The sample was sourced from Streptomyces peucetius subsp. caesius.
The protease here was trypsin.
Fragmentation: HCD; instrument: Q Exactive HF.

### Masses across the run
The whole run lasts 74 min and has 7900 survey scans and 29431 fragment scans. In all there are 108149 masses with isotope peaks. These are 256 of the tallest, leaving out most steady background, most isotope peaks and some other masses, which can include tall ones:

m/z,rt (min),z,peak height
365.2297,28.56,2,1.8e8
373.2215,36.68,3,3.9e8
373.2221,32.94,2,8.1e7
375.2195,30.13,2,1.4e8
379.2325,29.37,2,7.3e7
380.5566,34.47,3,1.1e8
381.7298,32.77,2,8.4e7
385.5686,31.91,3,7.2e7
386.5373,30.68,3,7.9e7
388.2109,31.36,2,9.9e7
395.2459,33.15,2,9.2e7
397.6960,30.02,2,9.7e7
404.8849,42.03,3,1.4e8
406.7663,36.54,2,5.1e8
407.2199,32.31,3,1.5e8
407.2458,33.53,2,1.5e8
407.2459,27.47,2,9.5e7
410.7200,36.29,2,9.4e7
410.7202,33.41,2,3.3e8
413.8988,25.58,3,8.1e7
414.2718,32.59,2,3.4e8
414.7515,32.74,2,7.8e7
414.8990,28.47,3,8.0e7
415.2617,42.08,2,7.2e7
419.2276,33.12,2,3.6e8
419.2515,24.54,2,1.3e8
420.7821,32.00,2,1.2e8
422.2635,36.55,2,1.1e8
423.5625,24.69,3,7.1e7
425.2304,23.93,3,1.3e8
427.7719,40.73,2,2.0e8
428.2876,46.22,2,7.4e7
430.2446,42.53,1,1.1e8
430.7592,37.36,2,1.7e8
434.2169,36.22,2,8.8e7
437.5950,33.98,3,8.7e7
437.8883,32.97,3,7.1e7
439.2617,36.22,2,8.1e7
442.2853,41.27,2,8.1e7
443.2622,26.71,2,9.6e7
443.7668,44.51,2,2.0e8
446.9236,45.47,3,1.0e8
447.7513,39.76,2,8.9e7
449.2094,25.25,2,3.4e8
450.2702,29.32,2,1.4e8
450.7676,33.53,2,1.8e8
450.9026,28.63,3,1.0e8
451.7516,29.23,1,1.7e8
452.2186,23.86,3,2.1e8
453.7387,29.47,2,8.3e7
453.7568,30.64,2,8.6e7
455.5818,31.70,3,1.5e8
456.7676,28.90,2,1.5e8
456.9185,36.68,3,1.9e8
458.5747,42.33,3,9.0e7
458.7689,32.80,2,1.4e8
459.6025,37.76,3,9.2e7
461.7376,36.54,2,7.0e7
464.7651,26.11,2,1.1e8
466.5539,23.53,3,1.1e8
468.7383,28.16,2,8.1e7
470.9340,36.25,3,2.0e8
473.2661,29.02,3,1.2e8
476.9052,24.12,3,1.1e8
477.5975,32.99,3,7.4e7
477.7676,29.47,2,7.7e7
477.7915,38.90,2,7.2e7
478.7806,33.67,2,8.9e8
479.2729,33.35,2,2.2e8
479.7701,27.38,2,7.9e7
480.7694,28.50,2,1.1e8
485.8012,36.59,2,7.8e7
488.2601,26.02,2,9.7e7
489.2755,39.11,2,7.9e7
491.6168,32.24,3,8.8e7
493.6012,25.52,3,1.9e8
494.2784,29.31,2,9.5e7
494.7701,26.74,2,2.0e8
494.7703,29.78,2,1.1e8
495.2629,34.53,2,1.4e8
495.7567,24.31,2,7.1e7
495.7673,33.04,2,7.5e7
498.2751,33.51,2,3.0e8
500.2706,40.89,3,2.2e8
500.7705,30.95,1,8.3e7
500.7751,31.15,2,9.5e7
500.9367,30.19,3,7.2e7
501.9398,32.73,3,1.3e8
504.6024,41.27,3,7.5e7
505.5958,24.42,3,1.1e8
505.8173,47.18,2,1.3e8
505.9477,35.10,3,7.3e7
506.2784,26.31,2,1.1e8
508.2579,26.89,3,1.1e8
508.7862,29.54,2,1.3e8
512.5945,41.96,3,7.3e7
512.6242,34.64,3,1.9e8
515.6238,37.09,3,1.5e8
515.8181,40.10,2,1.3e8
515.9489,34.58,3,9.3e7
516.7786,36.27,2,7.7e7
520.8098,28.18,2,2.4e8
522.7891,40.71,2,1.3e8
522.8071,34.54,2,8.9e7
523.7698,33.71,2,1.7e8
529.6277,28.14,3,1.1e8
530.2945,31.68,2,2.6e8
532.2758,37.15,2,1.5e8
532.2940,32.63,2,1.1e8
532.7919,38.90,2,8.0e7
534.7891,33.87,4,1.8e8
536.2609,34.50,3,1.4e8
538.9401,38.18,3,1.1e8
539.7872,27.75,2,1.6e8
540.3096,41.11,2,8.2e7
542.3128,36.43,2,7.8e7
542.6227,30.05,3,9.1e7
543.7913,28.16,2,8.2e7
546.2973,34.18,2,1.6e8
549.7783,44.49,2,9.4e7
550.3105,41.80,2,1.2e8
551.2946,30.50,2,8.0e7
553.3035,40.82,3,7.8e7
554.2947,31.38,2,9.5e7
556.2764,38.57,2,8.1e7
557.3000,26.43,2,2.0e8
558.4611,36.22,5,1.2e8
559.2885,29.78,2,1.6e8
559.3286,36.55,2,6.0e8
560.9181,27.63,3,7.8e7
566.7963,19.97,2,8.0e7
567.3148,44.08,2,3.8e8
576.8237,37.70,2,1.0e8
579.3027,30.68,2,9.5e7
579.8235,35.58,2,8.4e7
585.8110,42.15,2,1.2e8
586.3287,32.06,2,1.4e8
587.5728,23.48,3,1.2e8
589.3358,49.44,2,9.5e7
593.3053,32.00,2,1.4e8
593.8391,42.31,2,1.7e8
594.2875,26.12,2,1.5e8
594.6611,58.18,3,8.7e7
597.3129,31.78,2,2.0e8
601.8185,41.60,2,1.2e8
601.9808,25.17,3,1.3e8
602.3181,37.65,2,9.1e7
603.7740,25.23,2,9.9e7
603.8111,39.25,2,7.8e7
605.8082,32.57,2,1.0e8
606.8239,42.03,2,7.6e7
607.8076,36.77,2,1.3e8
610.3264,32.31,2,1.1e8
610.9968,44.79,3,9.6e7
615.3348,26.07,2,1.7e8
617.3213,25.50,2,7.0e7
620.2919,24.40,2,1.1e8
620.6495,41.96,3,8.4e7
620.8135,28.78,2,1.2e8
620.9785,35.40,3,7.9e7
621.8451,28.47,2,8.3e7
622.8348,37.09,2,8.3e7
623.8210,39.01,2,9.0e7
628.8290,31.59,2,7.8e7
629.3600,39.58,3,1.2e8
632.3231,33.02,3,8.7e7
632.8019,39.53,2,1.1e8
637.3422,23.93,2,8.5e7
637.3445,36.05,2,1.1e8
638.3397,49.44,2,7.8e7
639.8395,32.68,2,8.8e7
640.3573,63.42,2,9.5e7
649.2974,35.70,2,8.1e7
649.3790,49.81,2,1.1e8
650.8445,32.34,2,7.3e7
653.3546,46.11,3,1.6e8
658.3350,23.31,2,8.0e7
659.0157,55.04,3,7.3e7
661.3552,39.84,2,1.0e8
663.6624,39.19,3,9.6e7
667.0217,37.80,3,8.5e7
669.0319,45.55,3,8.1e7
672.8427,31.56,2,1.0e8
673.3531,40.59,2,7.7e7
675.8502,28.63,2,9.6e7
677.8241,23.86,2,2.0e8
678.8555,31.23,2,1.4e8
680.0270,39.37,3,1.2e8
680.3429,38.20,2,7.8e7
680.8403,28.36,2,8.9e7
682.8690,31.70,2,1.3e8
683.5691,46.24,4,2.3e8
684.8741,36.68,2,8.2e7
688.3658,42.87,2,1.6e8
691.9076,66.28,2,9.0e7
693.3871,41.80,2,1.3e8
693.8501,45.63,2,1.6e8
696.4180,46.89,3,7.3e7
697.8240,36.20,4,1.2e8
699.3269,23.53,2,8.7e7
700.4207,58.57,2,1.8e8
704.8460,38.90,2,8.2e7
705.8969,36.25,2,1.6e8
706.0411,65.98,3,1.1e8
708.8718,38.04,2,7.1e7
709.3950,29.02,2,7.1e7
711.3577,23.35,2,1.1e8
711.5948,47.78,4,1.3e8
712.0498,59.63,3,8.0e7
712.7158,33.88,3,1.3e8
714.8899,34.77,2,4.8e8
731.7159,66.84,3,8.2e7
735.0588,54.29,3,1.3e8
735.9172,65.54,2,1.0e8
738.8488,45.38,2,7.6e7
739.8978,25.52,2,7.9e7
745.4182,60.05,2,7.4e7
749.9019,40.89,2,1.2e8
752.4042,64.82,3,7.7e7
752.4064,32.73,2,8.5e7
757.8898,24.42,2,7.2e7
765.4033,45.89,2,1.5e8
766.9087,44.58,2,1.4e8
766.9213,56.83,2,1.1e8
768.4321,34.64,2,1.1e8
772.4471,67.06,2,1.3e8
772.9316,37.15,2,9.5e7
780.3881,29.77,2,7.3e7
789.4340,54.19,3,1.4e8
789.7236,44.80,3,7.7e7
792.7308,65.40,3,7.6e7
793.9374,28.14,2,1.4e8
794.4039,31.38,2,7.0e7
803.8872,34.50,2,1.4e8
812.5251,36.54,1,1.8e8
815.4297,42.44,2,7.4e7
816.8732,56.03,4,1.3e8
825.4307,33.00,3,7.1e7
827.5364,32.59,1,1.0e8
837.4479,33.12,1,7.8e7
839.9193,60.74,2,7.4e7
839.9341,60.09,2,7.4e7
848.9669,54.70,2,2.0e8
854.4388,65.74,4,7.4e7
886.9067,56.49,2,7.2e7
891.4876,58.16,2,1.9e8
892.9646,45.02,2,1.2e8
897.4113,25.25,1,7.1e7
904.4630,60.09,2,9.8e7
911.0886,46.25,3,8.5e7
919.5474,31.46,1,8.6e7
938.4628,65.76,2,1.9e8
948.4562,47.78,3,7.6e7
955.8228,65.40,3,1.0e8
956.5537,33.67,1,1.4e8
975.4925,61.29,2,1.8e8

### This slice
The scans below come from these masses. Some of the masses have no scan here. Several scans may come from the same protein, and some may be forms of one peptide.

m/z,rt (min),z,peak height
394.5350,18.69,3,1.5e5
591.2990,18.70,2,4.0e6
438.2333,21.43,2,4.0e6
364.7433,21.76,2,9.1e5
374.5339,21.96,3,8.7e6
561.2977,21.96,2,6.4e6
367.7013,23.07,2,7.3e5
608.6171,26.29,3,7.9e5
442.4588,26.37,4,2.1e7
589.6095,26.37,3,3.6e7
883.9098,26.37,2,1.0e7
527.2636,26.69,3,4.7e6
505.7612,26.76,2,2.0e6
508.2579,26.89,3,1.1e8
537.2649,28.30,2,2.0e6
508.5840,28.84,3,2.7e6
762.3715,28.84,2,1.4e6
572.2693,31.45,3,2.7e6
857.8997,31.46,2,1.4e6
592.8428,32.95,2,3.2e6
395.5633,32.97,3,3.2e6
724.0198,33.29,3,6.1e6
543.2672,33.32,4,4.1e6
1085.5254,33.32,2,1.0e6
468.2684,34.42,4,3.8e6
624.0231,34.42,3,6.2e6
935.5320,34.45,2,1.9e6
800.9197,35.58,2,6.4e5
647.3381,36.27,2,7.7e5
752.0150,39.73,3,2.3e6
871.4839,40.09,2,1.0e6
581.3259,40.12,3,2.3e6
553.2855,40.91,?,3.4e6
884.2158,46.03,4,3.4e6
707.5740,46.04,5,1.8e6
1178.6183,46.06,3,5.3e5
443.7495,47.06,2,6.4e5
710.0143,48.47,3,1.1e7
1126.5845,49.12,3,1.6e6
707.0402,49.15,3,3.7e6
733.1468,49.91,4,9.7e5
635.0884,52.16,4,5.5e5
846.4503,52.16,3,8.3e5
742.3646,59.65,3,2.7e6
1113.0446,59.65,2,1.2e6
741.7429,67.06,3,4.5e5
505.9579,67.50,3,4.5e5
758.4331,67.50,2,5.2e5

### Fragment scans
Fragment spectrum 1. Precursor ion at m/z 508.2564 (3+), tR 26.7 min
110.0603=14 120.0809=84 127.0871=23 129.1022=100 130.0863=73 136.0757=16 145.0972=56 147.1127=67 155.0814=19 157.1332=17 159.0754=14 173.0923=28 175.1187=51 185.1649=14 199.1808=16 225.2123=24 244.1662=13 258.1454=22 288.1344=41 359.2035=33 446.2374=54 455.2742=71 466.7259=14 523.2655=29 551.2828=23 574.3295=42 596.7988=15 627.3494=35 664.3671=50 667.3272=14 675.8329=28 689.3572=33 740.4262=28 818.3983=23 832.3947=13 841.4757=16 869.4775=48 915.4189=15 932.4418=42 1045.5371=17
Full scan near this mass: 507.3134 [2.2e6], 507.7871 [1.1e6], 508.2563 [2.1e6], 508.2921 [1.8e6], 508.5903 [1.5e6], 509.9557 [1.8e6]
Proposed peptides: {"ATGTFLNEDKSPSR": 0.99}
Peak labels:
- immonium F, 120.08
- a2, 145.10
- y4, 446.24
- y1, 175.12
- y5, 574.33
- y8, 932.44
- y3, 359.20
- y6, 689.36
- y9^2+, 523.27
- y12^2+, 675.83
- b2, 173.09
- y7, 818.40
- b2-H2O, 155.08
- y9, 1045.54
- y10^2+, 596.80
- y8-NH3, 915.42
- y12-NH3^2+, 667.33
- y8^2+, 466.73
- int TG, 159.08

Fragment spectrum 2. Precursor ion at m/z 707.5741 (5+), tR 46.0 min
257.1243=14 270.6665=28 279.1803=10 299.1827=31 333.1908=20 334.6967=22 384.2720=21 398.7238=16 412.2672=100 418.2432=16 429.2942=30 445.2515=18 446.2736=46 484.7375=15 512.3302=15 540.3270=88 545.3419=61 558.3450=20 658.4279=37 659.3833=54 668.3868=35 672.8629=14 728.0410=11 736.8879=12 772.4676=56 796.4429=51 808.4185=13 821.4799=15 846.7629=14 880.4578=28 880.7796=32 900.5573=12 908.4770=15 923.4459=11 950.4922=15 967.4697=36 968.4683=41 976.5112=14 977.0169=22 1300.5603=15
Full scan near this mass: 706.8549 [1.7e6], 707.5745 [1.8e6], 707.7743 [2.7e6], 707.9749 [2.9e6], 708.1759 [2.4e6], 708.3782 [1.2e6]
Proposed peptides: {"RAALQQQVTDLETQHQTLQGEEEKLTLAAQR": 0.99}
Peak labels:
- b4, 412.27
- b5, 540.33
- y7, 772.47
- y6, 659.38
- b7, 796.44
- b6, 668.39
- b3, 299.18
- b5^2+, 270.67
- y23^3+, 880.46
- b6^2+, 334.70
- y17^2+ isotope, 977.02
- a4, 384.27
- y5, 558.35
- y4, 445.25
- b7^2+, 398.72
- a5, 512.33
- int QQ, 257.12
- y17^2+, 976.51
- y22^3+, 846.76
- y12^2+, 672.86
- y21^3+, 808.42
- y8, 900.56
- y13^2+, 736.89

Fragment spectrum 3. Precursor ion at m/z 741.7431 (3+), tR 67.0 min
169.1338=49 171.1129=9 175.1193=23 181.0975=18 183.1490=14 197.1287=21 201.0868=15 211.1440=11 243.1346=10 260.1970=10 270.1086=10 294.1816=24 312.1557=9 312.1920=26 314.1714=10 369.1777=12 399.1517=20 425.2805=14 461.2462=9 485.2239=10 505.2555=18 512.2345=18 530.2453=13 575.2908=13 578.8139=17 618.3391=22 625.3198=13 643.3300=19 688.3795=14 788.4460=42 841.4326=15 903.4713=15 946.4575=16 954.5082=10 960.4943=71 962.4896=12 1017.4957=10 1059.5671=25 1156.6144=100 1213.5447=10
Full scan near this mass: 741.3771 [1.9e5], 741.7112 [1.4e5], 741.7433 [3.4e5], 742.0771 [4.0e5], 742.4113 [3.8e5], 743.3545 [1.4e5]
Proposed peptides: {"ESAELLPTLLPVGDGLLC(cam)AVR": 0.99}
Peak labels:
- y11, 1156.61
- y9, 960.49
- int PV-CO, 169.13
- y7, 788.45
- int LPT, 312.19
- y10, 1059.57
- int LPT-H2O, 294.18
- y1, 175.12
- y5, 618.34
- int PV, 197.13
- b4-H2O, 399.15
- b6, 643.33
- y4, 505.26
- b5-H2O, 512.23
- y11^2+, 578.81
- y8, 903.47
- b8, 841.43
- int AE, 201.09
- int LP-CO, 183.15
- b5, 530.25
- b6-H2O, 625.32
- int PVGD, 369.18
- int LP, 211.14
- int AEL, 314.17
- int EL, 243.13
- b3-H2O, 270.11
- b9, 954.51
- int GL, 171.11

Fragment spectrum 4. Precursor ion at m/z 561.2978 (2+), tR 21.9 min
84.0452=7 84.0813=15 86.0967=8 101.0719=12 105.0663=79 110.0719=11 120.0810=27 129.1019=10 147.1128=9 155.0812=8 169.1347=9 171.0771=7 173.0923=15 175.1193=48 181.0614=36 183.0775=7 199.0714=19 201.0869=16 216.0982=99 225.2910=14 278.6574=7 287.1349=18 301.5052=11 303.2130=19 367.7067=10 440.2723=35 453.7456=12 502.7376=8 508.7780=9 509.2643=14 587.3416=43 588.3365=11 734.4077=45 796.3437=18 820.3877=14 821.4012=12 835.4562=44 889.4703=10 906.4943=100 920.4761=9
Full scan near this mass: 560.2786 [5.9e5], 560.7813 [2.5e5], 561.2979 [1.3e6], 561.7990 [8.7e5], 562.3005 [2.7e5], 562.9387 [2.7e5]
Proposed peptides: {"SQATFFHKR": 0.99}
Peak labels:
- y7, 906.49
- b2, 216.10
- y1, 175.12
- y5, 734.41
- y6, 835.46
- y4, 587.34
- y3, 440.27
- immonium F, 120.08
- b2-NH3, 199.07
- y2, 303.21
- b3, 287.13
- immonium K-NH3, 84.08
- int AT, 173.09
- y8-NH3^2+, 509.26
- immonium Q, 101.07
- y7^2+, 453.75
- immonium H, 110.07
- y7-NH3, 889.47
- y5^2+, 367.71
- y8-H2O^2+, 508.78
- int AT-H2O, 155.08
- immonium Q-NH3, 84.05

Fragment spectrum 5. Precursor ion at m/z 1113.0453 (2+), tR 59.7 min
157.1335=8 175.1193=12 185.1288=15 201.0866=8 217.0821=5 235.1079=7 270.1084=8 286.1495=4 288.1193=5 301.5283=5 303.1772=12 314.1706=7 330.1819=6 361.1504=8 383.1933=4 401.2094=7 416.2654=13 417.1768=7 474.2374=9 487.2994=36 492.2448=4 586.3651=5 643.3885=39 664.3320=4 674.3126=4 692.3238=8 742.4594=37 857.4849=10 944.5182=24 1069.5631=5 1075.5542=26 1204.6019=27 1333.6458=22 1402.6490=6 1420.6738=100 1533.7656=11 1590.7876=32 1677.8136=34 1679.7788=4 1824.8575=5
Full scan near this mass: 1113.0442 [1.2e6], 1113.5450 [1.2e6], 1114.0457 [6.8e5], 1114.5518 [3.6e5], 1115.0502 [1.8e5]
Proposed peptides: {"IAESFSGISEEMSDVGVAIQR": 0.99}
Peak labels:
- y13, 1420.67
- y6, 643.39
- y7, 742.46
- y4, 487.30
- y16, 1677.81
- y15, 1590.79
- y11, 1204.60
- y10, 1075.55
- y9, 944.52
- y12, 1333.65
- b2, 185.13
- y3, 416.27
- y1, 175.12
- y2, 303.18
- y14, 1533.77
- y8, 857.48
- int AES-H2O, 270.11
- int AE, 201.09
- b7, 692.32
- a2, 157.13
- int SF, 235.11
- b3, 314.17
- int AES, 288.12
- y5, 586.37
- int ES, 217.08
- b7-H2O, 674.31
- a7, 664.33
- y2-NH3, 286.15
- b4-H2O, 383.19

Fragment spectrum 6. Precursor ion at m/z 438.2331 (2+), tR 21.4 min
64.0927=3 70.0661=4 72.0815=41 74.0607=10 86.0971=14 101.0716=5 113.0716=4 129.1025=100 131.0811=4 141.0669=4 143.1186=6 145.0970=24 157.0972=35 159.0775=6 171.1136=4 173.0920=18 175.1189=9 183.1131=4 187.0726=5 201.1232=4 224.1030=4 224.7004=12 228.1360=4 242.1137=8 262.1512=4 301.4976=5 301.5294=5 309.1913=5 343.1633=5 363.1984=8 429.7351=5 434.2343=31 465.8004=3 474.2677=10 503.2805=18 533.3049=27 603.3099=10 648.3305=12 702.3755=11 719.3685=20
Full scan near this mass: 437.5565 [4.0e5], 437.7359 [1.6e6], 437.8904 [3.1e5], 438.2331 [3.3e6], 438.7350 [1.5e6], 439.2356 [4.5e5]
Proposed peptides: {"GVADVATSR": 0.99}
Peak labels:
- a2, 129.10
- immonium V, 72.08
- b2, 157.10
- y4, 434.23
- y5, 533.30
- int AT-CO, 145.10
- y7, 719.37
- int AT, 173.09
- y6, 648.33
- immonium T, 74.06
- y1, 175.12
- y3, 363.20
- int VA-CO, 143.12
- int AD-CO, 159.08
- b4, 343.16
- int AD, 187.07
- y2, 262.15
- b3, 228.14
- int VA, 171.11

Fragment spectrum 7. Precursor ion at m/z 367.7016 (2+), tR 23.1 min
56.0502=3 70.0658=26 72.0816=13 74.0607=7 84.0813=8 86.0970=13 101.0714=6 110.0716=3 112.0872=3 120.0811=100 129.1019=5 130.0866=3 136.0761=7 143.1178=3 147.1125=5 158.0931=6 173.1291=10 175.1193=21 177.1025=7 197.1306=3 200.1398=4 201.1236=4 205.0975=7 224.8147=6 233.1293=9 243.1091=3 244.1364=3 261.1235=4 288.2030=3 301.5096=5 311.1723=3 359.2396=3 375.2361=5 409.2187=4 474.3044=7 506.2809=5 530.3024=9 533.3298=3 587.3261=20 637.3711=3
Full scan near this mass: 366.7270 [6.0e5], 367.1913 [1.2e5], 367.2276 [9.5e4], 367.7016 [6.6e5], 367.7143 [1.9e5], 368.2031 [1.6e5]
Proposed peptides: {"FGGNAIR": 0.98}
Peak labels:
- immonium F, 120.08
- y1, 175.12
- y6, 587.33
- immonium L/I, 86.10
- y5, 530.30
- b2, 205.10
- a2, 177.10
- y1-NH3, 158.09
- immonium R-NH3, 112.09
- y3, 359.24
- y2, 288.20
- int GNA, 243.11

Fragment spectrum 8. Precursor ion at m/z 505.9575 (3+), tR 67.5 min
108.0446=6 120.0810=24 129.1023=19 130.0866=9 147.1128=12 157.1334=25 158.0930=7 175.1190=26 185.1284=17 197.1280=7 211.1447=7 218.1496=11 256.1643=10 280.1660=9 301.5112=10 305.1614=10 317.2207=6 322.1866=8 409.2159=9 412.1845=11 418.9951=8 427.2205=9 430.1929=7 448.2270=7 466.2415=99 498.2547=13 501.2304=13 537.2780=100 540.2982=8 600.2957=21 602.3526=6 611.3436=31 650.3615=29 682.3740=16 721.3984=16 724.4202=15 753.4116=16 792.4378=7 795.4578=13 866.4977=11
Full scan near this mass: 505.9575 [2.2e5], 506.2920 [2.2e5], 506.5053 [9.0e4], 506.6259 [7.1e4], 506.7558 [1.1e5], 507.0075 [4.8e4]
Proposed peptides: {"LPVTEALAALAGSFR": 0.99}
Peak labels:
- y5, 537.28
- y4, 466.24
- b6, 611.34
- y6, 650.36
- y1, 175.12
- int AL-CO, 157.13
- immonium F, 120.08
- int AL, 185.13
- y7, 721.40
- b7, 724.42
- int PVTEA, 498.25
- b8, 795.46
- b9, 866.50
- y2-NH3, 305.16
- int ALA, 256.16
- y3, 409.22
- int PVTE, 427.22
- y2, 322.19
- b5, 540.30
- int PV, 197.13
- y1-NH3, 158.09
- b2, 211.14
- y8, 792.44
- y4-H2O, 448.23

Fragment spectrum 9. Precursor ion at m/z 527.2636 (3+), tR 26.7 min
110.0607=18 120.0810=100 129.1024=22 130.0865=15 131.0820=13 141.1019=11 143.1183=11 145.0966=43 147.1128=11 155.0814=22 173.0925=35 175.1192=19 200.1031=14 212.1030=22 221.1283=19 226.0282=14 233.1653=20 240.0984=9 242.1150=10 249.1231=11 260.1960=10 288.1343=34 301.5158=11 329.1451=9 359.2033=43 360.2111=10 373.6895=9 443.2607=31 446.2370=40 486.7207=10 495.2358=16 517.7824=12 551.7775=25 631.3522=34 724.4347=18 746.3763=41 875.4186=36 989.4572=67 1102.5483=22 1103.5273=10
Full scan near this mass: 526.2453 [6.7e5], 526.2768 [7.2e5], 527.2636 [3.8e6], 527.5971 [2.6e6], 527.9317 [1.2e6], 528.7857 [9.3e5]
Compared with scan 1, this peptide measures about 57.02 Da heavier. Shared peaks include that scan's b2, y1, y3 and y4. Shifted by that mass, divided by the ion's charge: that scan's y5 to 631.35, y6 to 746.38, y7 to 875.42, y8 to 989.46, y8^2+ to 495.24.
Proposed peptides: {"ATGTFLNEDK(cam)SPSR": 0.75}
Peak labels:
- immonium F, 120.08
- y8, 989.46
- a2, 145.10
- y3, 359.20
- y6, 746.38
- y4, 446.24
- y7, 875.42
- b2, 173.09
- y5, 631.35
- y9^2+, 551.78
- b3-H2O, 212.10
- b2-H2O, 155.08
- y9, 1102.55
- y1, 175.12
- int TF-CO, 221.13
- y8^2+, 495.24
- int TF, 249.12
- y8-NH3^2+, 486.72
- y6^2+, 373.69

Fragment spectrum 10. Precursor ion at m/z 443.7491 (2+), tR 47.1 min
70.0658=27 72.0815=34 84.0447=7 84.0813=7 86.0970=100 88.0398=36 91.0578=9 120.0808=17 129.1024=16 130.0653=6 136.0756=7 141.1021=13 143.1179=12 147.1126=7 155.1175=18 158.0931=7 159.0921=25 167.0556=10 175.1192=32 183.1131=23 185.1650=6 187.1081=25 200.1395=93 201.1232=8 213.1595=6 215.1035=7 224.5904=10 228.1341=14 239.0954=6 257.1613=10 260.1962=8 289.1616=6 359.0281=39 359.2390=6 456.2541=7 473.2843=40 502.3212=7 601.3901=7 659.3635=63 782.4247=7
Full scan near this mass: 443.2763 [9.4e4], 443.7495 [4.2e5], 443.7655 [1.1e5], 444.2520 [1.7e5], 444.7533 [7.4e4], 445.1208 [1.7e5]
Proposed peptides: {"NLWNALR": 0.99}
Peak labels:
- immonium L/I, 86.10
- a2, 200.14
- y5, 659.36
- y4, 473.28
- y1, 175.12
- immonium W, 159.09
- b2, 228.13
- y1-NH3, 158.09
- y4-NH3, 456.25
- y3, 359.24

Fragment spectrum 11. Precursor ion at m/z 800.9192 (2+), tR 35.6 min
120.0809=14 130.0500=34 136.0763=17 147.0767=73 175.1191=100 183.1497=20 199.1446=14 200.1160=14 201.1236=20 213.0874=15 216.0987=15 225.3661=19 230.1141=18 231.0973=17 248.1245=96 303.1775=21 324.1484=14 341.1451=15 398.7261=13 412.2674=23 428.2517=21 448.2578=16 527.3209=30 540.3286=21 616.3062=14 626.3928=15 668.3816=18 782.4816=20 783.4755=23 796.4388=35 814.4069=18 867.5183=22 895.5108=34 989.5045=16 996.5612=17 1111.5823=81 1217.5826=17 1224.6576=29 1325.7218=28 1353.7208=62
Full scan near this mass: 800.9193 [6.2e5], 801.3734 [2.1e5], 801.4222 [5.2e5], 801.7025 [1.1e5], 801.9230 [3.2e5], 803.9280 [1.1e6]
Relative to scan 2, the neutral mass is about 1933.01 Da lighter. Recurring here: scan 2's b4, b5, b6, b7 and b7^2+.
Proposed peptides: {"RAALQQQVTDLETQ": 0.99}
Peak labels:
- y2, 248.12
- b10, 1111.58
- y1, 147.08
- b12, 1353.72
- b7, 796.44
- y1-NH3, 130.05
- b8, 895.51
- b11, 1224.66
- a12, 1325.72
- b4, 412.27
- a8, 867.52
- b5, 540.33
- int VT, 201.12
- b6, 668.38
- y2-H2O, 230.11
- y2-NH3, 231.10
- b9, 996.56
- b8^2+, 448.26
- b7^2+, 398.73

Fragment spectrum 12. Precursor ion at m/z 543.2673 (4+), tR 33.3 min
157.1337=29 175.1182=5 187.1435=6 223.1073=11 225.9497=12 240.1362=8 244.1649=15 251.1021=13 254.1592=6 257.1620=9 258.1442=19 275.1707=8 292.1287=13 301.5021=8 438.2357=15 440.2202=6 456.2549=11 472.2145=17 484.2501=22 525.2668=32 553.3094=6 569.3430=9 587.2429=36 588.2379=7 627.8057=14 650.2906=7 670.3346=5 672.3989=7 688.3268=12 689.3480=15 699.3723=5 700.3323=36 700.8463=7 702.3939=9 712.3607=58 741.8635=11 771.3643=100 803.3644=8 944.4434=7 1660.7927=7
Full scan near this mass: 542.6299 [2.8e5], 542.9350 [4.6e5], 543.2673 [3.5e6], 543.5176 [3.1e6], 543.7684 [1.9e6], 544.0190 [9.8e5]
Proposed peptides: {"ALDRAEDPRETLDYSYQK": 0.90}
Peak labels:
- b7, 771.36
- int PRETLD, 712.36
- y4, 525.27
- a2, 157.13
- int PRET, 484.25
- y2-NH3, 258.14
- int DRAE, 472.21
- y3, 438.24
- b11^2+, 627.81
- int YS, 251.10
- int YQ, 292.13
- y5, 688.33
- b13^2+, 741.86
- int YS-CO, 223.11
- b4, 456.25
- y2-H2O, 257.16
- y6, 803.36
- y2, 275.17
- int PR, 254.16

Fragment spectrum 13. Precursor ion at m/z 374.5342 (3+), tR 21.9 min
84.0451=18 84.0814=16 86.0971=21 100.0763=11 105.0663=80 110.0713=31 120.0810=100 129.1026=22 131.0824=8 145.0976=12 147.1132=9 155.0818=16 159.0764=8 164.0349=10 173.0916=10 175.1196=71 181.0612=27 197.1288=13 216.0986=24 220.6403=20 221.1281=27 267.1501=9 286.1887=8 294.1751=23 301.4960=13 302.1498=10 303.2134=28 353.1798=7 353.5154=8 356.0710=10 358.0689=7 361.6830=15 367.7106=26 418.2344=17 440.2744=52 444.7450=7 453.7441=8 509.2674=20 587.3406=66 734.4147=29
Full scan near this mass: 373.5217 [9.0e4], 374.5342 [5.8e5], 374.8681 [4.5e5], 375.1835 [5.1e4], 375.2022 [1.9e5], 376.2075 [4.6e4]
The same neutral mass as scan 4, in a different charge state and at about the same time. Recurring here: scan 4's b2, y1, y2, y3, y4, y5 and y5^2+.
Proposed peptides: {"SQATFFHKR": 0.99}
Peak labels:
- immonium F, 120.08
- y1, 175.12
- y4, 587.34
- y3, 440.27
- immonium H, 110.07
- y5, 734.41
- y2, 303.21
- y5^2+, 367.71
- b2, 216.10
- y4^2+, 294.18
- y3^2+, 220.64
- y8-NH3^2+, 509.27
- immonium Q-NH3, 84.05
- y6^2+, 418.23
- int AT-H2O, 155.08
- immonium K-NH3, 84.08
- int AT-CO, 145.10
- int AT, 173.09
- y2-NH3, 286.19
- y7-H2O^2+, 444.75

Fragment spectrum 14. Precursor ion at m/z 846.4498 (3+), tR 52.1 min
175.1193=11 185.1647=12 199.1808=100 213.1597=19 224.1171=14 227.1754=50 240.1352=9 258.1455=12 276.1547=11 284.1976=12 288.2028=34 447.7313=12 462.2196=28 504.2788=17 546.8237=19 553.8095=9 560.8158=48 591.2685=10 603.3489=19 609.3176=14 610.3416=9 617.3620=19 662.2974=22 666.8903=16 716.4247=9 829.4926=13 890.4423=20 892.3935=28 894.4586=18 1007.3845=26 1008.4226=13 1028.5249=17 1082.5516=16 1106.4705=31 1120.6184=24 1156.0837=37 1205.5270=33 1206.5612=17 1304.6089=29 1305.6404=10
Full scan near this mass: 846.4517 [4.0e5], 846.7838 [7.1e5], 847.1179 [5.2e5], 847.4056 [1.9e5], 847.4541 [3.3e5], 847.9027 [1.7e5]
Proposed peptides: {"ILFGELRPGHIVVVDTEAEGEEK": 0.99}
Peak labels:
- a2, 199.18
- b2, 227.18
- b10^2+, 560.82
- y21^2+, 1156.08
- y10, 1106.47
- y12, 1304.61
- y4, 462.22
- y8, 892.39
- b10, 1120.62
- y6, 662.30
- b11^2+, 617.36
- int IV, 213.16
- y20^2+, 1082.55
- b12^2+, 666.89
- b7, 829.49
- int IV-CO, 185.16
- y2-H2O, 258.15
- y2, 276.15
- y5, 591.27
- b13^2+, 716.42

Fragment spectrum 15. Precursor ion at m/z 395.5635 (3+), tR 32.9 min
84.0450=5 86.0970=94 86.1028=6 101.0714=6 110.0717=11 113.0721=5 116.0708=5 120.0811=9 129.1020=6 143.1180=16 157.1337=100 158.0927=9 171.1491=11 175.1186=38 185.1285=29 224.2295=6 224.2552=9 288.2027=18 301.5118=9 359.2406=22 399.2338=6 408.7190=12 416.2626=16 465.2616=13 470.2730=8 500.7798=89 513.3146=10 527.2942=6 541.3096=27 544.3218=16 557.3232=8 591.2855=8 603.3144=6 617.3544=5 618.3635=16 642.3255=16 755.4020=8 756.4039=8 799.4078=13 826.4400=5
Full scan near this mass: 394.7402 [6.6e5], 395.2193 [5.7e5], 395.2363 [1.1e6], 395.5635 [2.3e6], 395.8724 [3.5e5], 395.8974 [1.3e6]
Proposed peptides: {"ALALGREDLAR": 0.99}
Peak labels:
- a2, 157.13
- immonium L/I, 86.10
- y9^2+, 500.78
- y1, 175.12
- b2, 185.13
- y3, 359.24
- y7-NH3, 799.41
- y8^2+, 465.26
- y7^2+, 408.72
- y1-NH3, 158.09
- y10^2+, 557.32
- y5, 603.31
- immonium E-H2O, 84.05
- b8, 826.44

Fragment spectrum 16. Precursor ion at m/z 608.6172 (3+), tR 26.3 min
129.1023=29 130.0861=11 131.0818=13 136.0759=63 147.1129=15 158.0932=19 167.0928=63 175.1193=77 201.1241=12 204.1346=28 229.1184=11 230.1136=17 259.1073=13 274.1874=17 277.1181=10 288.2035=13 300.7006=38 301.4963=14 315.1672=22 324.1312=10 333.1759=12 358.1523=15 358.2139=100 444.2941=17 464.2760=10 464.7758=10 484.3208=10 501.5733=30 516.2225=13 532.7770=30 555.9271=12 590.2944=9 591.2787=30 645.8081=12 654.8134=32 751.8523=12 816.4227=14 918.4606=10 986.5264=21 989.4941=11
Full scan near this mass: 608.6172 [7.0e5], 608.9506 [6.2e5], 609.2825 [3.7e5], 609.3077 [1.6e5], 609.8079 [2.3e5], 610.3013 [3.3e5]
Proposed peptides: {"SAYH(cam)EDAYDDRGVIR": 0.65, "(cam)-SAYHEDAYDDRGVIR": 0.25}
Peak labels, assuming the first:
- y6^2+, 358.21
- y1, 175.12
- immonium Y, 136.08
- y5^2+, 300.70
- y11^2+, 654.81
- y12^3+, 501.57
- y9^2+, 532.78
- y1-NH3, 158.09
- y4, 444.29
- int YH(cam), 358.15
- a2, 131.08
- b4, 516.22
- y2, 288.20
- y11-H2O^2+, 645.81
- y12^2+, 751.85
- y13^3+, 555.93
- int H(cam)E, 324.13
- y10^2+, 590.29

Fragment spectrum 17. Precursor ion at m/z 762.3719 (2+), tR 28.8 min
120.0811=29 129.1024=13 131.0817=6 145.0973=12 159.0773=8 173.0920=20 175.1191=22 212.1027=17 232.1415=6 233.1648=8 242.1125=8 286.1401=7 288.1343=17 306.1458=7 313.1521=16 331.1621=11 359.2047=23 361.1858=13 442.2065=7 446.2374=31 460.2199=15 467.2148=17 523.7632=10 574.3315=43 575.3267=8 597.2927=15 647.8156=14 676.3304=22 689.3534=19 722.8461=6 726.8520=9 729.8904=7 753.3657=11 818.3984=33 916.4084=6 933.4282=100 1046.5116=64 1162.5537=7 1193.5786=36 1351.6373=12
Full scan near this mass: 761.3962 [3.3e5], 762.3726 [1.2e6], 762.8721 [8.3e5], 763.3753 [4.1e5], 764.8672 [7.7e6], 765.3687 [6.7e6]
Against scan 1, this peptide measures about 0.98 Da heavier. Recurring here: scan 1's b2, y1, y3, y4, y5, y6 and y7. Shifted by that mass, divided by the ion's charge: scan 1's y8 to 933.43, y8^2+ to 467.21, y9 to 1046.51, y9^2+ to 523.76, y10^2+ to 597.29.
Proposed peptides: {"ATGTFLN(deam)EDKSPSR": 0.99}
Peak labels:
- y8, 933.43
- y9, 1046.51
- y5, 574.33
- y10, 1193.58
- y7, 818.40
- y4, 446.24
- immonium F, 120.08
- y3, 359.20
- y1, 175.12
- y12^2+, 676.33
- b2, 173.09
- y6, 689.35
- b3-H2O, 212.10
- int GTF-H2O, 288.13
- y8^2+, 467.21
- b4-H2O, 313.15
- y10^2+, 597.29
- b5-H2O, 460.22
- y11^2+, 647.82
- y12, 1351.64
- a2, 145.10
- b4, 331.16
- p-H2O^2+, 753.37
- y9^2+, 523.76
- y13^2+, 726.85
- int TG, 159.08
- int GTF, 306.15
- int TG-CO, 131.08
- y8-NH3, 916.41

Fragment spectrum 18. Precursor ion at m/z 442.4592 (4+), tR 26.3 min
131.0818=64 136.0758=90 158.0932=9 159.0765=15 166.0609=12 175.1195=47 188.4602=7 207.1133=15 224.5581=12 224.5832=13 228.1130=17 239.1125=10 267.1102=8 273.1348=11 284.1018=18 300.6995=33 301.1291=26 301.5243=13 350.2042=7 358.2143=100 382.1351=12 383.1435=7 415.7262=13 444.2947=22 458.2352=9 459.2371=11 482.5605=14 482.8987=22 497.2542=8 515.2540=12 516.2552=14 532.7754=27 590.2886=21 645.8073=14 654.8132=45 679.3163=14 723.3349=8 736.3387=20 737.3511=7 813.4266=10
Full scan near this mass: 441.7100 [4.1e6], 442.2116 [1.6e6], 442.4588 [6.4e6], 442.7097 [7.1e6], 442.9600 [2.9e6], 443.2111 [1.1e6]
Proposed peptides: {"SAYHEDAYDDRGVIR": 0.99}
Peak labels:
- y6^2+, 358.21
- immonium Y, 136.08
- a2, 131.08
- y1, 175.12
- y11^2+, 654.81
- y5^2+, 300.70
- y9^2+, 532.78
- int YH, 301.13
- y4, 444.29
- y12^3+ isotope, 482.90
- y10^2+, 590.29
- b2, 159.08
- y12^3+, 482.56
- y11-H2O^2+, 645.81
- y7^2+, 415.73
- int HED, 382.14
- int YH-CO, 273.13
- int HE-CO, 239.11
- y7-NH3, 813.43
- y1-NH3, 158.09
- y12^2+, 723.33
- y8^2+, 497.25
- int HE, 267.11

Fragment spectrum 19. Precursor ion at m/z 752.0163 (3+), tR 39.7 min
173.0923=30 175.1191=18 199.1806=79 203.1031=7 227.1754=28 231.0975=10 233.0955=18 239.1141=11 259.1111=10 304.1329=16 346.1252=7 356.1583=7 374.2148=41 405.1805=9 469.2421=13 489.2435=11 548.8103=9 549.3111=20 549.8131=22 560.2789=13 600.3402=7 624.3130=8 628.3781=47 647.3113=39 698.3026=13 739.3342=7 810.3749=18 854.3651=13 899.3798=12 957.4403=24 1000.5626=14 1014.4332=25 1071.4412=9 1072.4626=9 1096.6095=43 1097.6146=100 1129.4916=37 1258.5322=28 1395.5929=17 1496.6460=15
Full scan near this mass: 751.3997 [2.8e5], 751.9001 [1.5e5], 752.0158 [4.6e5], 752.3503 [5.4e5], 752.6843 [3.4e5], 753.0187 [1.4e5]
Proposed peptides: {"LLTEDSVTHEGDFYSADQAR": 0.99}
Peak labels:
- a2, 199.18
- y3, 374.21
- y6, 647.31
- y10, 1129.49
- b2, 227.18
- y11, 1258.53
- y18^2+, 1014.43
- y8, 957.44
- y1, 175.12
- y7, 810.37
- y12, 1395.59
- y13, 1496.65
- y5, 560.28
- y12^2+, 698.30
- y16^2+, 899.38
- y4, 489.24
- int TH, 239.11
- int TE, 231.10
- y9, 1072.46
- int TE-CO, 203.10
- int TED, 346.13
Likely co-fragmented peptide: TAMTPGSNIPLTAAR, 2+, precursor 750.90. Ions: b2 173.09, b3 304.13, b4 405.18, y6 628.38, y11 1096.61

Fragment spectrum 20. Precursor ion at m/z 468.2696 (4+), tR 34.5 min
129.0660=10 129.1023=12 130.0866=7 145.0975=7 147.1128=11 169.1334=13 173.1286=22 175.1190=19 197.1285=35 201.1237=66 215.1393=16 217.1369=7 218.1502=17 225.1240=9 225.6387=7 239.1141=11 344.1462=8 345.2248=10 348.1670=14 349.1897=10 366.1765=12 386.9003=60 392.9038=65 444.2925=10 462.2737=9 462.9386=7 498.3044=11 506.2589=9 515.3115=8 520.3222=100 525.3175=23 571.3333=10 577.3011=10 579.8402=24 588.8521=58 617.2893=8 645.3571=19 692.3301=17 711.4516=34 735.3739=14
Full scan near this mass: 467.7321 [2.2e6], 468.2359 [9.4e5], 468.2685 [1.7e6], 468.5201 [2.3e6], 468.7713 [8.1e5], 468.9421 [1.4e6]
Proposed peptides: {"KRLELQLNQLQGQSSK": 0.90}
Peak labels:
- y1-H2O, 129.10
- y1, 147.11
- b8^2+, 498.30
- y5, 506.26
- y4^2+, 225.12
- y6-NH3, 617.29
- y1-NH3, 130.09

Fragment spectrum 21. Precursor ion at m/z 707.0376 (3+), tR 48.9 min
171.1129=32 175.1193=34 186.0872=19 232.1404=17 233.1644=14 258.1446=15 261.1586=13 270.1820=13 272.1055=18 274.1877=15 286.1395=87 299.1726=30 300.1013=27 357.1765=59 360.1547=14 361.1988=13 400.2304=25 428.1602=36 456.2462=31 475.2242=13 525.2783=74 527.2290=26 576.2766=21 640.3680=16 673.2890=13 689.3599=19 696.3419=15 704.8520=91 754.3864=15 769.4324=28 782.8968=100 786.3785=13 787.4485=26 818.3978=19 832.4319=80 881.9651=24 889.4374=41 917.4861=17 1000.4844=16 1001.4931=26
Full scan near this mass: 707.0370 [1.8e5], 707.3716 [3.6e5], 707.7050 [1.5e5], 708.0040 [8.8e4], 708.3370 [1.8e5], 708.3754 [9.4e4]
Proposed peptides: {"ADVAVVGVPFDSGVSYRPGAR": 0.90}
Peak labels:
- y15^2+, 782.90
- y13^2+, 704.85
- b3, 286.14
- y16^2+, 832.43
- y10^2+, 525.28
- b4, 357.18
- y1, 175.12
- int VA, 171.11
- b5, 456.25
- y4, 400.23
- y17^2+, 881.97
- y18^2+, 917.49
- y14^2+, 754.39
- y13-NH3^2+, 696.34
- a3, 258.14
- int PFD, 360.15
- int VAV, 270.18

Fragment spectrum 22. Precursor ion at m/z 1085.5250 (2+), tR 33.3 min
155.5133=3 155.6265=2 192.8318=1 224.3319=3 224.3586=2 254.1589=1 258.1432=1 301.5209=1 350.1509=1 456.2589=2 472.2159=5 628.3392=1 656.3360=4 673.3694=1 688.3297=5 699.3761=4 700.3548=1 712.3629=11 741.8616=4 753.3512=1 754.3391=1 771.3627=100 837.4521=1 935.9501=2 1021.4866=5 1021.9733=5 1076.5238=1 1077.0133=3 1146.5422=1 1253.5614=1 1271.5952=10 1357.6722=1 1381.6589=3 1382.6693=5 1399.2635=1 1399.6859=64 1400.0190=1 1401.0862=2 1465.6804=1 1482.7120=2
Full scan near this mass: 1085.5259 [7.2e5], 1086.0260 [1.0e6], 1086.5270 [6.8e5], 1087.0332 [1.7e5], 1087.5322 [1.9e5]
Same neutral mass as scan 12, in a different charge state and at about the same time. Shared peaks include scan 12's b4, b7, b13^2+ and y5.
Proposed peptides: {"ALDRAEDPRETLDYSYQK": 0.90}
Peak labels:
- b7, 771.36
- y11, 1399.69
- int PRETLD, 712.36
- int DRAE, 472.22
- y5, 688.33
- y11-NH3, 1382.67
- b13^2+, 741.86
- b6, 656.34
- p-NH3^2+, 1077.01
- b13, 1482.71
- b4, 456.26
- y15^2+, 935.95
- b7-H2O, 753.35
- p-H2O^2+, 1076.52
- b13-NH3, 1465.68
- a6, 628.34
- b7-NH3, 754.34
- int PR, 254.16
- y2-NH3, 258.14

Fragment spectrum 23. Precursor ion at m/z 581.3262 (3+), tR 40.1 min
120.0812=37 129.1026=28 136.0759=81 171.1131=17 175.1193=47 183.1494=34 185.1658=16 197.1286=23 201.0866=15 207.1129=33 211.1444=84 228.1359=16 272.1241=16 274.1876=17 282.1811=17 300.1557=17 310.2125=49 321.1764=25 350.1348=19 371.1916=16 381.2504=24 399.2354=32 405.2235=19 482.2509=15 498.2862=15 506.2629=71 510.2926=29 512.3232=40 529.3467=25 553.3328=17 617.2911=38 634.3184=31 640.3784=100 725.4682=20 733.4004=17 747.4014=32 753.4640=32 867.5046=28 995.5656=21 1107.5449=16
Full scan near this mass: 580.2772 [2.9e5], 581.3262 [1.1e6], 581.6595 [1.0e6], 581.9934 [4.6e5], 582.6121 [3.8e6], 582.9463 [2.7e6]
Proposed peptides: {"RLELQLNQLQGQSSK": 0.99}
Peak labels:
- b5, 640.38
- y5, 506.26
- b4, 512.32
- y6-NH3, 617.29
- b3, 399.24
- y7, 747.40
- b6, 753.46
- y6, 634.32
- y1-H2O, 129.10
- b7, 867.50
- y3, 321.18
- b8, 995.57
- a6, 725.47
- int ELQ, 371.19
- b8^2+, 498.29

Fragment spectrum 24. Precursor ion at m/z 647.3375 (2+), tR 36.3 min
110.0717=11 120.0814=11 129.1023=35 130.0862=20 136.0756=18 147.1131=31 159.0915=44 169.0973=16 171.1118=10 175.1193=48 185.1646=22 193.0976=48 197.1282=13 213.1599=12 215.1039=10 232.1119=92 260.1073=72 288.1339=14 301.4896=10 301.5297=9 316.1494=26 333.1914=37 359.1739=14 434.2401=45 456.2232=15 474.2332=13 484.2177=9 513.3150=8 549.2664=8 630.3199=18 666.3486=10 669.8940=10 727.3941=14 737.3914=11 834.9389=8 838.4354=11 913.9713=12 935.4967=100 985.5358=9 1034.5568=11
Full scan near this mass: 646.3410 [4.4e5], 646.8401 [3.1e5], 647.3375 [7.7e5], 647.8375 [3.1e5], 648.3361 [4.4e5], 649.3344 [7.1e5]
Proposed peptides: {"C(cam)VVPTAGAYTVR": 0.99}
Peak labels:
- y9, 935.50
- a2, 232.11
- b2, 260.11
- y1, 175.12
- immonium Y, 136.08
- b4, 456.22
- b3, 359.17
- int VP, 197.13
- y10, 1034.56
- y8, 838.44
- y7, 737.39
- y6, 666.35

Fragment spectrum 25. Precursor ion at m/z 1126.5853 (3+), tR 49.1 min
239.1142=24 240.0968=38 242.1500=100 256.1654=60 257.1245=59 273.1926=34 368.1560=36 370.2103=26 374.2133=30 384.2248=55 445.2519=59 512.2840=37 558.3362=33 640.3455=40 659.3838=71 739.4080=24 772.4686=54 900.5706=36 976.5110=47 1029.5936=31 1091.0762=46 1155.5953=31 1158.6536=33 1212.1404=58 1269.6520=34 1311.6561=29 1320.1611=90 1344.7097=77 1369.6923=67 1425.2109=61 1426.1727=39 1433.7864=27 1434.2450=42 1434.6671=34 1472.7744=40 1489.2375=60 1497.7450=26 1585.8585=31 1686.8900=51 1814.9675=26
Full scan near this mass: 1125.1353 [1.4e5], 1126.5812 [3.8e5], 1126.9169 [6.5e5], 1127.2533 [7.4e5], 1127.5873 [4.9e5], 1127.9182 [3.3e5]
Against scan 2, this peptide measures about 156.10 Da lighter. The peaks in common include scan 2's y4, y5, y6, y7, y8 and y17^2+. Moved by the same mass: that scan's b4 to 256.17 (b3 here), b5 to 384.22 (b4 here), b6 to 512.28 (b5 here), b7 to 640.35 (b6 here).
Proposed peptides: {"AALQQQVTDLETQHQTLQGEEEKLTLAAQR": 0.99}
Peak labels:
- int LQ, 242.15
- y23^2+, 1320.16
- y12, 1344.71
- y6, 659.38
- y24^2+, 1369.69
- y25-NH3^2+, 1425.21
- y26-NH3^2+, 1489.24
- b3, 256.17
- y4, 445.25
- int QQ, 257.12
- y21^2+, 1212.14
- b4, 384.22
- y7, 772.47
- y15, 1686.89
- y17^2+, 976.51
- y19^2+, 1091.08
- b6, 640.35
- y13, 1472.77
- b5, 512.28
- y8, 900.57
- y22^2+, 1269.65
- y5, 558.34
- y10, 1158.65
- y9, 1029.59
- y14, 1585.86
- y20^2+, 1155.60
- y3, 374.21
- y23-NH3^2+, 1311.66
- int LQQ, 370.21
- y26^2+, 1497.75
- y16, 1814.97
- b7, 739.41

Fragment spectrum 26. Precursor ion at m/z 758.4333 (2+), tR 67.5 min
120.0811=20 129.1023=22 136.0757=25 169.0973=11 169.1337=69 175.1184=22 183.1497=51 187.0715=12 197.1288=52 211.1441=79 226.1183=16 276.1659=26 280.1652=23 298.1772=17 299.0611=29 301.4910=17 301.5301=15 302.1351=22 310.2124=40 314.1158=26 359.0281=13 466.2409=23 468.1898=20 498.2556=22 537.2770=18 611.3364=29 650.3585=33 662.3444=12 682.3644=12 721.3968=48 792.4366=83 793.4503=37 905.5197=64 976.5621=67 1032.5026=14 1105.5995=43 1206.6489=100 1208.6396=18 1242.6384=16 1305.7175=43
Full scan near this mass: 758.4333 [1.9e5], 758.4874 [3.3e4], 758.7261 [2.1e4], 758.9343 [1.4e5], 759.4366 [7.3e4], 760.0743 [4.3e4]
The same neutral mass as scan 8, at another charge and at about the same time. Recurring here: that scan's b2, b6, y1, y4, y5, y6, y7 and y8.
Proposed peptides: {"LPVTEALAALAGSFR": 0.99}
Peak labels:
- y12, 1206.65
- y8, 792.44
- b2, 211.14
- int PV-CO, 169.13
- y10, 976.56
- y9, 905.52
- int PV, 197.13
- a2, 183.15
- y7, 721.40
- y13, 1305.72
- y11, 1105.60
- b3, 310.21
- y6, 650.36
- b6, 611.34
- y4, 466.24
- int PVT-H2O, 280.17
- int PVTEA, 498.26
- int TEA, 302.14
- y1, 175.12
- immonium F, 120.08
- y5, 537.28
- int PVT, 298.18

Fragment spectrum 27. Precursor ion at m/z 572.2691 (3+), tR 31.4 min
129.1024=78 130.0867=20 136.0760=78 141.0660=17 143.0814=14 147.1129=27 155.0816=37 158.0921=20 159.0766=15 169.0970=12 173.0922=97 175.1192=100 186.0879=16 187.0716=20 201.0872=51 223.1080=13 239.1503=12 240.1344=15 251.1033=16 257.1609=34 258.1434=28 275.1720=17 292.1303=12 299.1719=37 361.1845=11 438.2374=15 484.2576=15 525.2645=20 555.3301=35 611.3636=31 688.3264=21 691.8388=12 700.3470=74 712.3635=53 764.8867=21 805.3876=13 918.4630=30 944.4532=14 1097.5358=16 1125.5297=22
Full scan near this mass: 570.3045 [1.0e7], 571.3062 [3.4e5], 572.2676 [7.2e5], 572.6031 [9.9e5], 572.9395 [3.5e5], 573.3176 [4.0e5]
Against scan 12, this peptide measures about 455.25 Da lighter. The peaks in common include that scan's y2, y3, y4 and y5.
Proposed peptides: {"AEDPRETLDYSYQK": 0.99}
Peak labels:
- a2, 173.09
- immonium Y, 136.08
- y1-H2O, 129.10
- y11^2+, 700.35
- int PRETLD, 712.36
- b2, 201.09
- y2-H2O, 257.16
- y2-NH3, 258.14
- y1, 147.11
- y5, 688.33
- y4, 525.26
- y1-NH3, 130.09
- y2, 275.17
- y3, 438.24
- y11-NH3^2+, 691.84

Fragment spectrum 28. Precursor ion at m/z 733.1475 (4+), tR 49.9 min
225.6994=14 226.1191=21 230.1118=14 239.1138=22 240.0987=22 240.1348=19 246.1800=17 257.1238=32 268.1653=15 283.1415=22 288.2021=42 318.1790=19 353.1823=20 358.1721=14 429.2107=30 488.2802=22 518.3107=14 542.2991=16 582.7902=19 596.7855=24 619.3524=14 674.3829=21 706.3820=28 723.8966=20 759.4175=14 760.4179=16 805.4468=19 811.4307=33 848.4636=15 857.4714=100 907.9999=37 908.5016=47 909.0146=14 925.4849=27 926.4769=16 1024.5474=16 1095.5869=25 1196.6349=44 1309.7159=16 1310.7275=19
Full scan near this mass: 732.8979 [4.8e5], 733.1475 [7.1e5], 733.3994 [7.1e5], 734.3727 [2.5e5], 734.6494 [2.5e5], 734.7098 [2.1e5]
Proposed peptides: {"ATQQIAADTTLTPVAHLTAVNHSVAELR isolated at M+1": 0.99}
Peak labels:
- y16^2+, 857.47
- y17^2+ isotope, 908.50
- y11, 1196.63
- y2, 288.20
- y17^2+, 908.00
- y7, 811.43
- int QQ, 257.12
- b4, 429.21
- y8, 925.48
- y10, 1095.59
- y4, 488.28
- b3-H2O, 283.14
- y6, 674.38
- y13^2+, 723.90
- y12 isotope, 1310.73
- b5, 542.30
- y9, 1024.55
- y12, 1309.72
- y16-H2O^2+, 848.46
- int PVA, 268.17
- int PVAHLT, 619.35
- y14^2+, 759.42
- int PVAHL, 518.31
- int TQ, 230.11
- int TQQ, 358.17

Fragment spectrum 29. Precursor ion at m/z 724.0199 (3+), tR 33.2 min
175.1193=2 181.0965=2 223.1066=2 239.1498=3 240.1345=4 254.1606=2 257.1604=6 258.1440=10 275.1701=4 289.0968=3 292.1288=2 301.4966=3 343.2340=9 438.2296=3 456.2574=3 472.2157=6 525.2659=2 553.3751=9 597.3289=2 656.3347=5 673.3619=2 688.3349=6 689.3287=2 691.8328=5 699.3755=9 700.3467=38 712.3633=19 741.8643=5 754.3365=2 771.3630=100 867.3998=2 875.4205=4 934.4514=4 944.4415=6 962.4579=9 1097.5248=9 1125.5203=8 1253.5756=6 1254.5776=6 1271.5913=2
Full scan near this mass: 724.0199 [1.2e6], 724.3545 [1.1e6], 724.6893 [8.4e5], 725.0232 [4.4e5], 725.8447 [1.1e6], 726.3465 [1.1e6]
Same neutral mass as scan 12, at another charge and at about the same time. Shared peaks include scan 12's b4, b7, b13^2+, y2, y3, y4 and y5.
Proposed peptides: {"ALDRAEDPRETLDYSYQK": 0.90}
Peak labels:
- b7, 771.36
- y11^2+, 700.35
- int PRETLD, 712.36
- y2-NH3, 258.14
- y5, 688.33
- y2-H2O, 257.16
- int DRAE, 472.22
- y11-NH3^2+, 691.83
- b6, 656.33
- b13^2+, 741.86
- y2, 275.17
- b4, 456.26
- y3, 438.23
- int YQ, 292.13
- int PR, 254.16
- y4, 525.27
- b7-NH3, 754.34

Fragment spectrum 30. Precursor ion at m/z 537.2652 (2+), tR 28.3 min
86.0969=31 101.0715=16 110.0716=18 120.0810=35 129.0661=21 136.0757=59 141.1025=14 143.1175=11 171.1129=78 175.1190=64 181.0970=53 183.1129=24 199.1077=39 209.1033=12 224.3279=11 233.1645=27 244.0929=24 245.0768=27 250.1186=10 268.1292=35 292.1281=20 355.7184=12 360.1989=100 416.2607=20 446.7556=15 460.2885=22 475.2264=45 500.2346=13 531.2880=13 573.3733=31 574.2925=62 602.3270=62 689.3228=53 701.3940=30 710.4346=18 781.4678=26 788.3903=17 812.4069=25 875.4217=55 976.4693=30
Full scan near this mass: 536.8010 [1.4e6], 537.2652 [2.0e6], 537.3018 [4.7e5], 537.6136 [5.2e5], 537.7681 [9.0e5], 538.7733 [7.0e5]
Proposed peptides: {"GADEVADQLR": 0.99}
Peak labels:
- y1, 175.12
- y5, 602.33
- immonium L/I, 86.10
- y6, 701.39
- b3, 244.09
- b2, 129.07
- y3, 416.26
- a2, 101.07
- y4, 531.29
Likely co-fragmented peptide: YQAHLTIAR, 2+, precursor 536.80. Ions: b2 292.13, y4 460.29, y5 573.37, y6 710.43, y7 781.47

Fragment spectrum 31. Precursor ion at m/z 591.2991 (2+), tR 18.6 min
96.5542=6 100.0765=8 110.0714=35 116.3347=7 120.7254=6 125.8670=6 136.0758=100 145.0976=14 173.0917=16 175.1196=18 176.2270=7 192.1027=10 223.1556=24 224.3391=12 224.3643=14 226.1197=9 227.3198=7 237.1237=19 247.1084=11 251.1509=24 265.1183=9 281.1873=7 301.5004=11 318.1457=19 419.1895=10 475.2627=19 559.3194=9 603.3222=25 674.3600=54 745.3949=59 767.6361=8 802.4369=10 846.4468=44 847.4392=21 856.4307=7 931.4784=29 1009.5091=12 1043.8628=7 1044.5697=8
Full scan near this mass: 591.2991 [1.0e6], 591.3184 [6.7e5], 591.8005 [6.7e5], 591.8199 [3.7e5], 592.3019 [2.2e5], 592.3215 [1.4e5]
Proposed peptides: {"ATYTAAQAQTR": 0.99}
Peak labels:
- immonium Y, 136.08
- y7, 745.39
- y6, 674.36
- y8, 846.45
- y5, 603.32
- int TY-CO, 237.12
- y4, 475.26
- b3-H2O, 318.15
- y1, 175.12
- b2, 173.09
- a2, 145.10
- y9, 1009.51
- int TY-H2O, 247.11
- b4-H2O, 419.19
- int TY, 265.12

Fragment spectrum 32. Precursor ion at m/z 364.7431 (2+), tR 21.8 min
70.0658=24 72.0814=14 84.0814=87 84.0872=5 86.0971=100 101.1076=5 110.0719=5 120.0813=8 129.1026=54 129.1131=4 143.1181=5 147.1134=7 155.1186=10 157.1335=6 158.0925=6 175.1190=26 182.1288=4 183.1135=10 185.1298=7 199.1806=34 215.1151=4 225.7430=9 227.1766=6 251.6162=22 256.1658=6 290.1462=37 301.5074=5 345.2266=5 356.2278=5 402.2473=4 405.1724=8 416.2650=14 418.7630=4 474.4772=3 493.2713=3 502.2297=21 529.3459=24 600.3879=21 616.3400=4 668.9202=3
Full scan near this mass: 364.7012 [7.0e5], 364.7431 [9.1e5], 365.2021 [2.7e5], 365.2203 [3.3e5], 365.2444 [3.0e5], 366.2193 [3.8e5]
Proposed peptides: {"KALALGR": 0.99}
Peak labels:
- immonium L/I, 86.10
- immonium K-NH3, 84.08
- y1, 175.12
- y5, 529.35
- y6, 600.39
- y4, 416.27
- b2-NH3, 183.11
- y1-NH3, 158.09
- int ALA, 256.17
- a1, 101.11
- p-NH3^2+, 356.23
- y3, 345.23
- immonium R, 129.11
- b2-H2O, 182.13
- y2-NH3, 215.12

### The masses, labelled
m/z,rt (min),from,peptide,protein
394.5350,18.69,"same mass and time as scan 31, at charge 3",ATYTAAQAQTR,PspA/IM30 family protein (A0ABY6I4D9)
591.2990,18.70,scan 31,ATYTAAQAQTR,PspA/IM30 family protein (A0ABY6I4D9)
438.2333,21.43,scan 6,GVADVATSR,PspA/IM30 family protein (A0ABY6I4D9)
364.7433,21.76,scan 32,KALALGR,PspA/IM30 family protein (A0ABY6I4D9)
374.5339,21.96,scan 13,SQATFFHKR,-
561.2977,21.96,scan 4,SQATFFHKR,-
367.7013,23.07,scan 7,FGGNAIR,speB
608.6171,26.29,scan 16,SAYH(cam)EDAYDDRGVIR (site uncertain),-
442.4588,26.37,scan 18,SAYHEDAYDDRGVIR,-
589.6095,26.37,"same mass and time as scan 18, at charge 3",SAYHEDAYDDRGVIR,-
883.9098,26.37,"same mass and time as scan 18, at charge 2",SAYHEDAYDDRGVIR,-
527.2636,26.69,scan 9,ATGTFLNEDK(cam)SPSR (uncertain),-
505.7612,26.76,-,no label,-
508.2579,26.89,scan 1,ATGTFLNEDKSPSR,-
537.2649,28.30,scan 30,GADEVADQLR,speB
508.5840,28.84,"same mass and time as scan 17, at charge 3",ATGTFLN(deam)EDKSPSR,-
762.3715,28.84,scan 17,ATGTFLN(deam)EDKSPSR,-
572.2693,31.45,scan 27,AEDPRETLDYSYQK,PspA/IM30 family protein (A0ABY6I4D9)
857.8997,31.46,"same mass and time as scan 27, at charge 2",AEDPRETLDYSYQK,PspA/IM30 family protein (A0ABY6I4D9)
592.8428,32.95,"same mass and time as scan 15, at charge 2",ALALGREDLAR,PspA/IM30 family protein (A0ABY6I4D9)
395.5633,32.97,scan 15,ALALGREDLAR,PspA/IM30 family protein (A0ABY6I4D9)
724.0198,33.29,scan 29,ALDRAEDPRETLDYSYQK,PspA/IM30 family protein (A0ABY6I4D9)
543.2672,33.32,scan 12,ALDRAEDPRETLDYSYQK,PspA/IM30 family protein (A0ABY6I4D9)
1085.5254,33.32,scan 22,ALDRAEDPRETLDYSYQK,PspA/IM30 family protein (A0ABY6I4D9)
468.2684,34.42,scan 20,KRLELQLNQLQGQSSK,PspA/IM30 family protein (A0ABY6I4D9)
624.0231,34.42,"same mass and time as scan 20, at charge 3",KRLELQLNQLQGQSSK,PspA/IM30 family protein (A0ABY6I4D9)
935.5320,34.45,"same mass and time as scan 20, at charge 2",KRLELQLNQLQGQSSK,PspA/IM30 family protein (A0ABY6I4D9)
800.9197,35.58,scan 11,RAALQQQVTDLETQ,PspA/IM30 family protein (A0ABY6I4D9)
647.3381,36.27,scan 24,C(cam)VVPTAGAYTVR,-
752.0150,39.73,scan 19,LLTEDSVTHEGDFYSADQAR,-
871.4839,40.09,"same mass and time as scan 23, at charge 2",RLELQLNQLQGQSSK,PspA/IM30 family protein (A0ABY6I4D9)
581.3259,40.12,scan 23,RLELQLNQLQGQSSK,PspA/IM30 family protein (A0ABY6I4D9)
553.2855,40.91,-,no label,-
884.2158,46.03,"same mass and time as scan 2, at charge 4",RAALQQQVTDLETQHQTLQGEEEKLTLAAQR,PspA/IM30 family protein (A0ABY6I4D9)
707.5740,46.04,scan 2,RAALQQQVTDLETQHQTLQGEEEKLTLAAQR,PspA/IM30 family protein (A0ABY6I4D9)
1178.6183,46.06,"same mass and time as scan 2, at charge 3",RAALQQQVTDLETQHQTLQGEEEKLTLAAQR,PspA/IM30 family protein (A0ABY6I4D9)
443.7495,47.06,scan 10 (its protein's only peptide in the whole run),NLWNALR,metF (rests on one peptide)
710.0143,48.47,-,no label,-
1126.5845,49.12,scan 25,AALQQQVTDLETQHQTLQGEEEKLTLAAQR,PspA/IM30 family protein (A0ABY6I4D9)
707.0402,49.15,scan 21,ADVAVVGVPFDSGVSYRPGAR,speB
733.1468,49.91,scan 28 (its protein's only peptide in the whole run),ATQQIAADTTLTPVAHLTAVNHSVAELR isolated at M+1,metF (rests on one peptide)
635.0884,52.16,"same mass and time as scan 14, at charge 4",ILFGELRPGHIVVVDTEAEGEEK,-
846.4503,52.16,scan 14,ILFGELRPGHIVVVDTEAEGEEK,-
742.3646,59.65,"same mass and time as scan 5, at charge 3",IAESFSGISEEMSDVGVAIQR,PspA/IM30 family protein (A0ABY6I4D9)
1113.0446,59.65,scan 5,IAESFSGISEEMSDVGVAIQR,PspA/IM30 family protein (A0ABY6I4D9)
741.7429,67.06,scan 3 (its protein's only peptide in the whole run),ESAELLPTLLPVGDGLLC(cam)AVR,O-methyltransferase (A0ABY6II13) (rests on one peptide)
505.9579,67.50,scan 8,LPVTEALAALAGSFR,-
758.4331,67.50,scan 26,LPVTEALAALAGSFR,-

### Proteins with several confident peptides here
- Scans 2, 5, 6, 11, 12, 15, 20, 22, 23, 25, 27, 29, 31 and 32: 12 peptides of PspA/IM30 family protein (OGH68_09520, A0ABY6I4D9). These scans cover residues 15-32, 43-67, 74-85, 91-121 and 138-169 of its 261 residues.
- Scans 7, 21 and 30: 3 peptides of Agmatinase (speB, A0ABY6I5F6). These scans cover residues 37-64 and 220-229 of its 323 residues.
- Scans 10 and 28: 2 peptides of Methylenetetrahydrofolate reductase (metF, A0ABY6I6P8). These scans cover residues 42-48 and 75-102 of its 305 residues.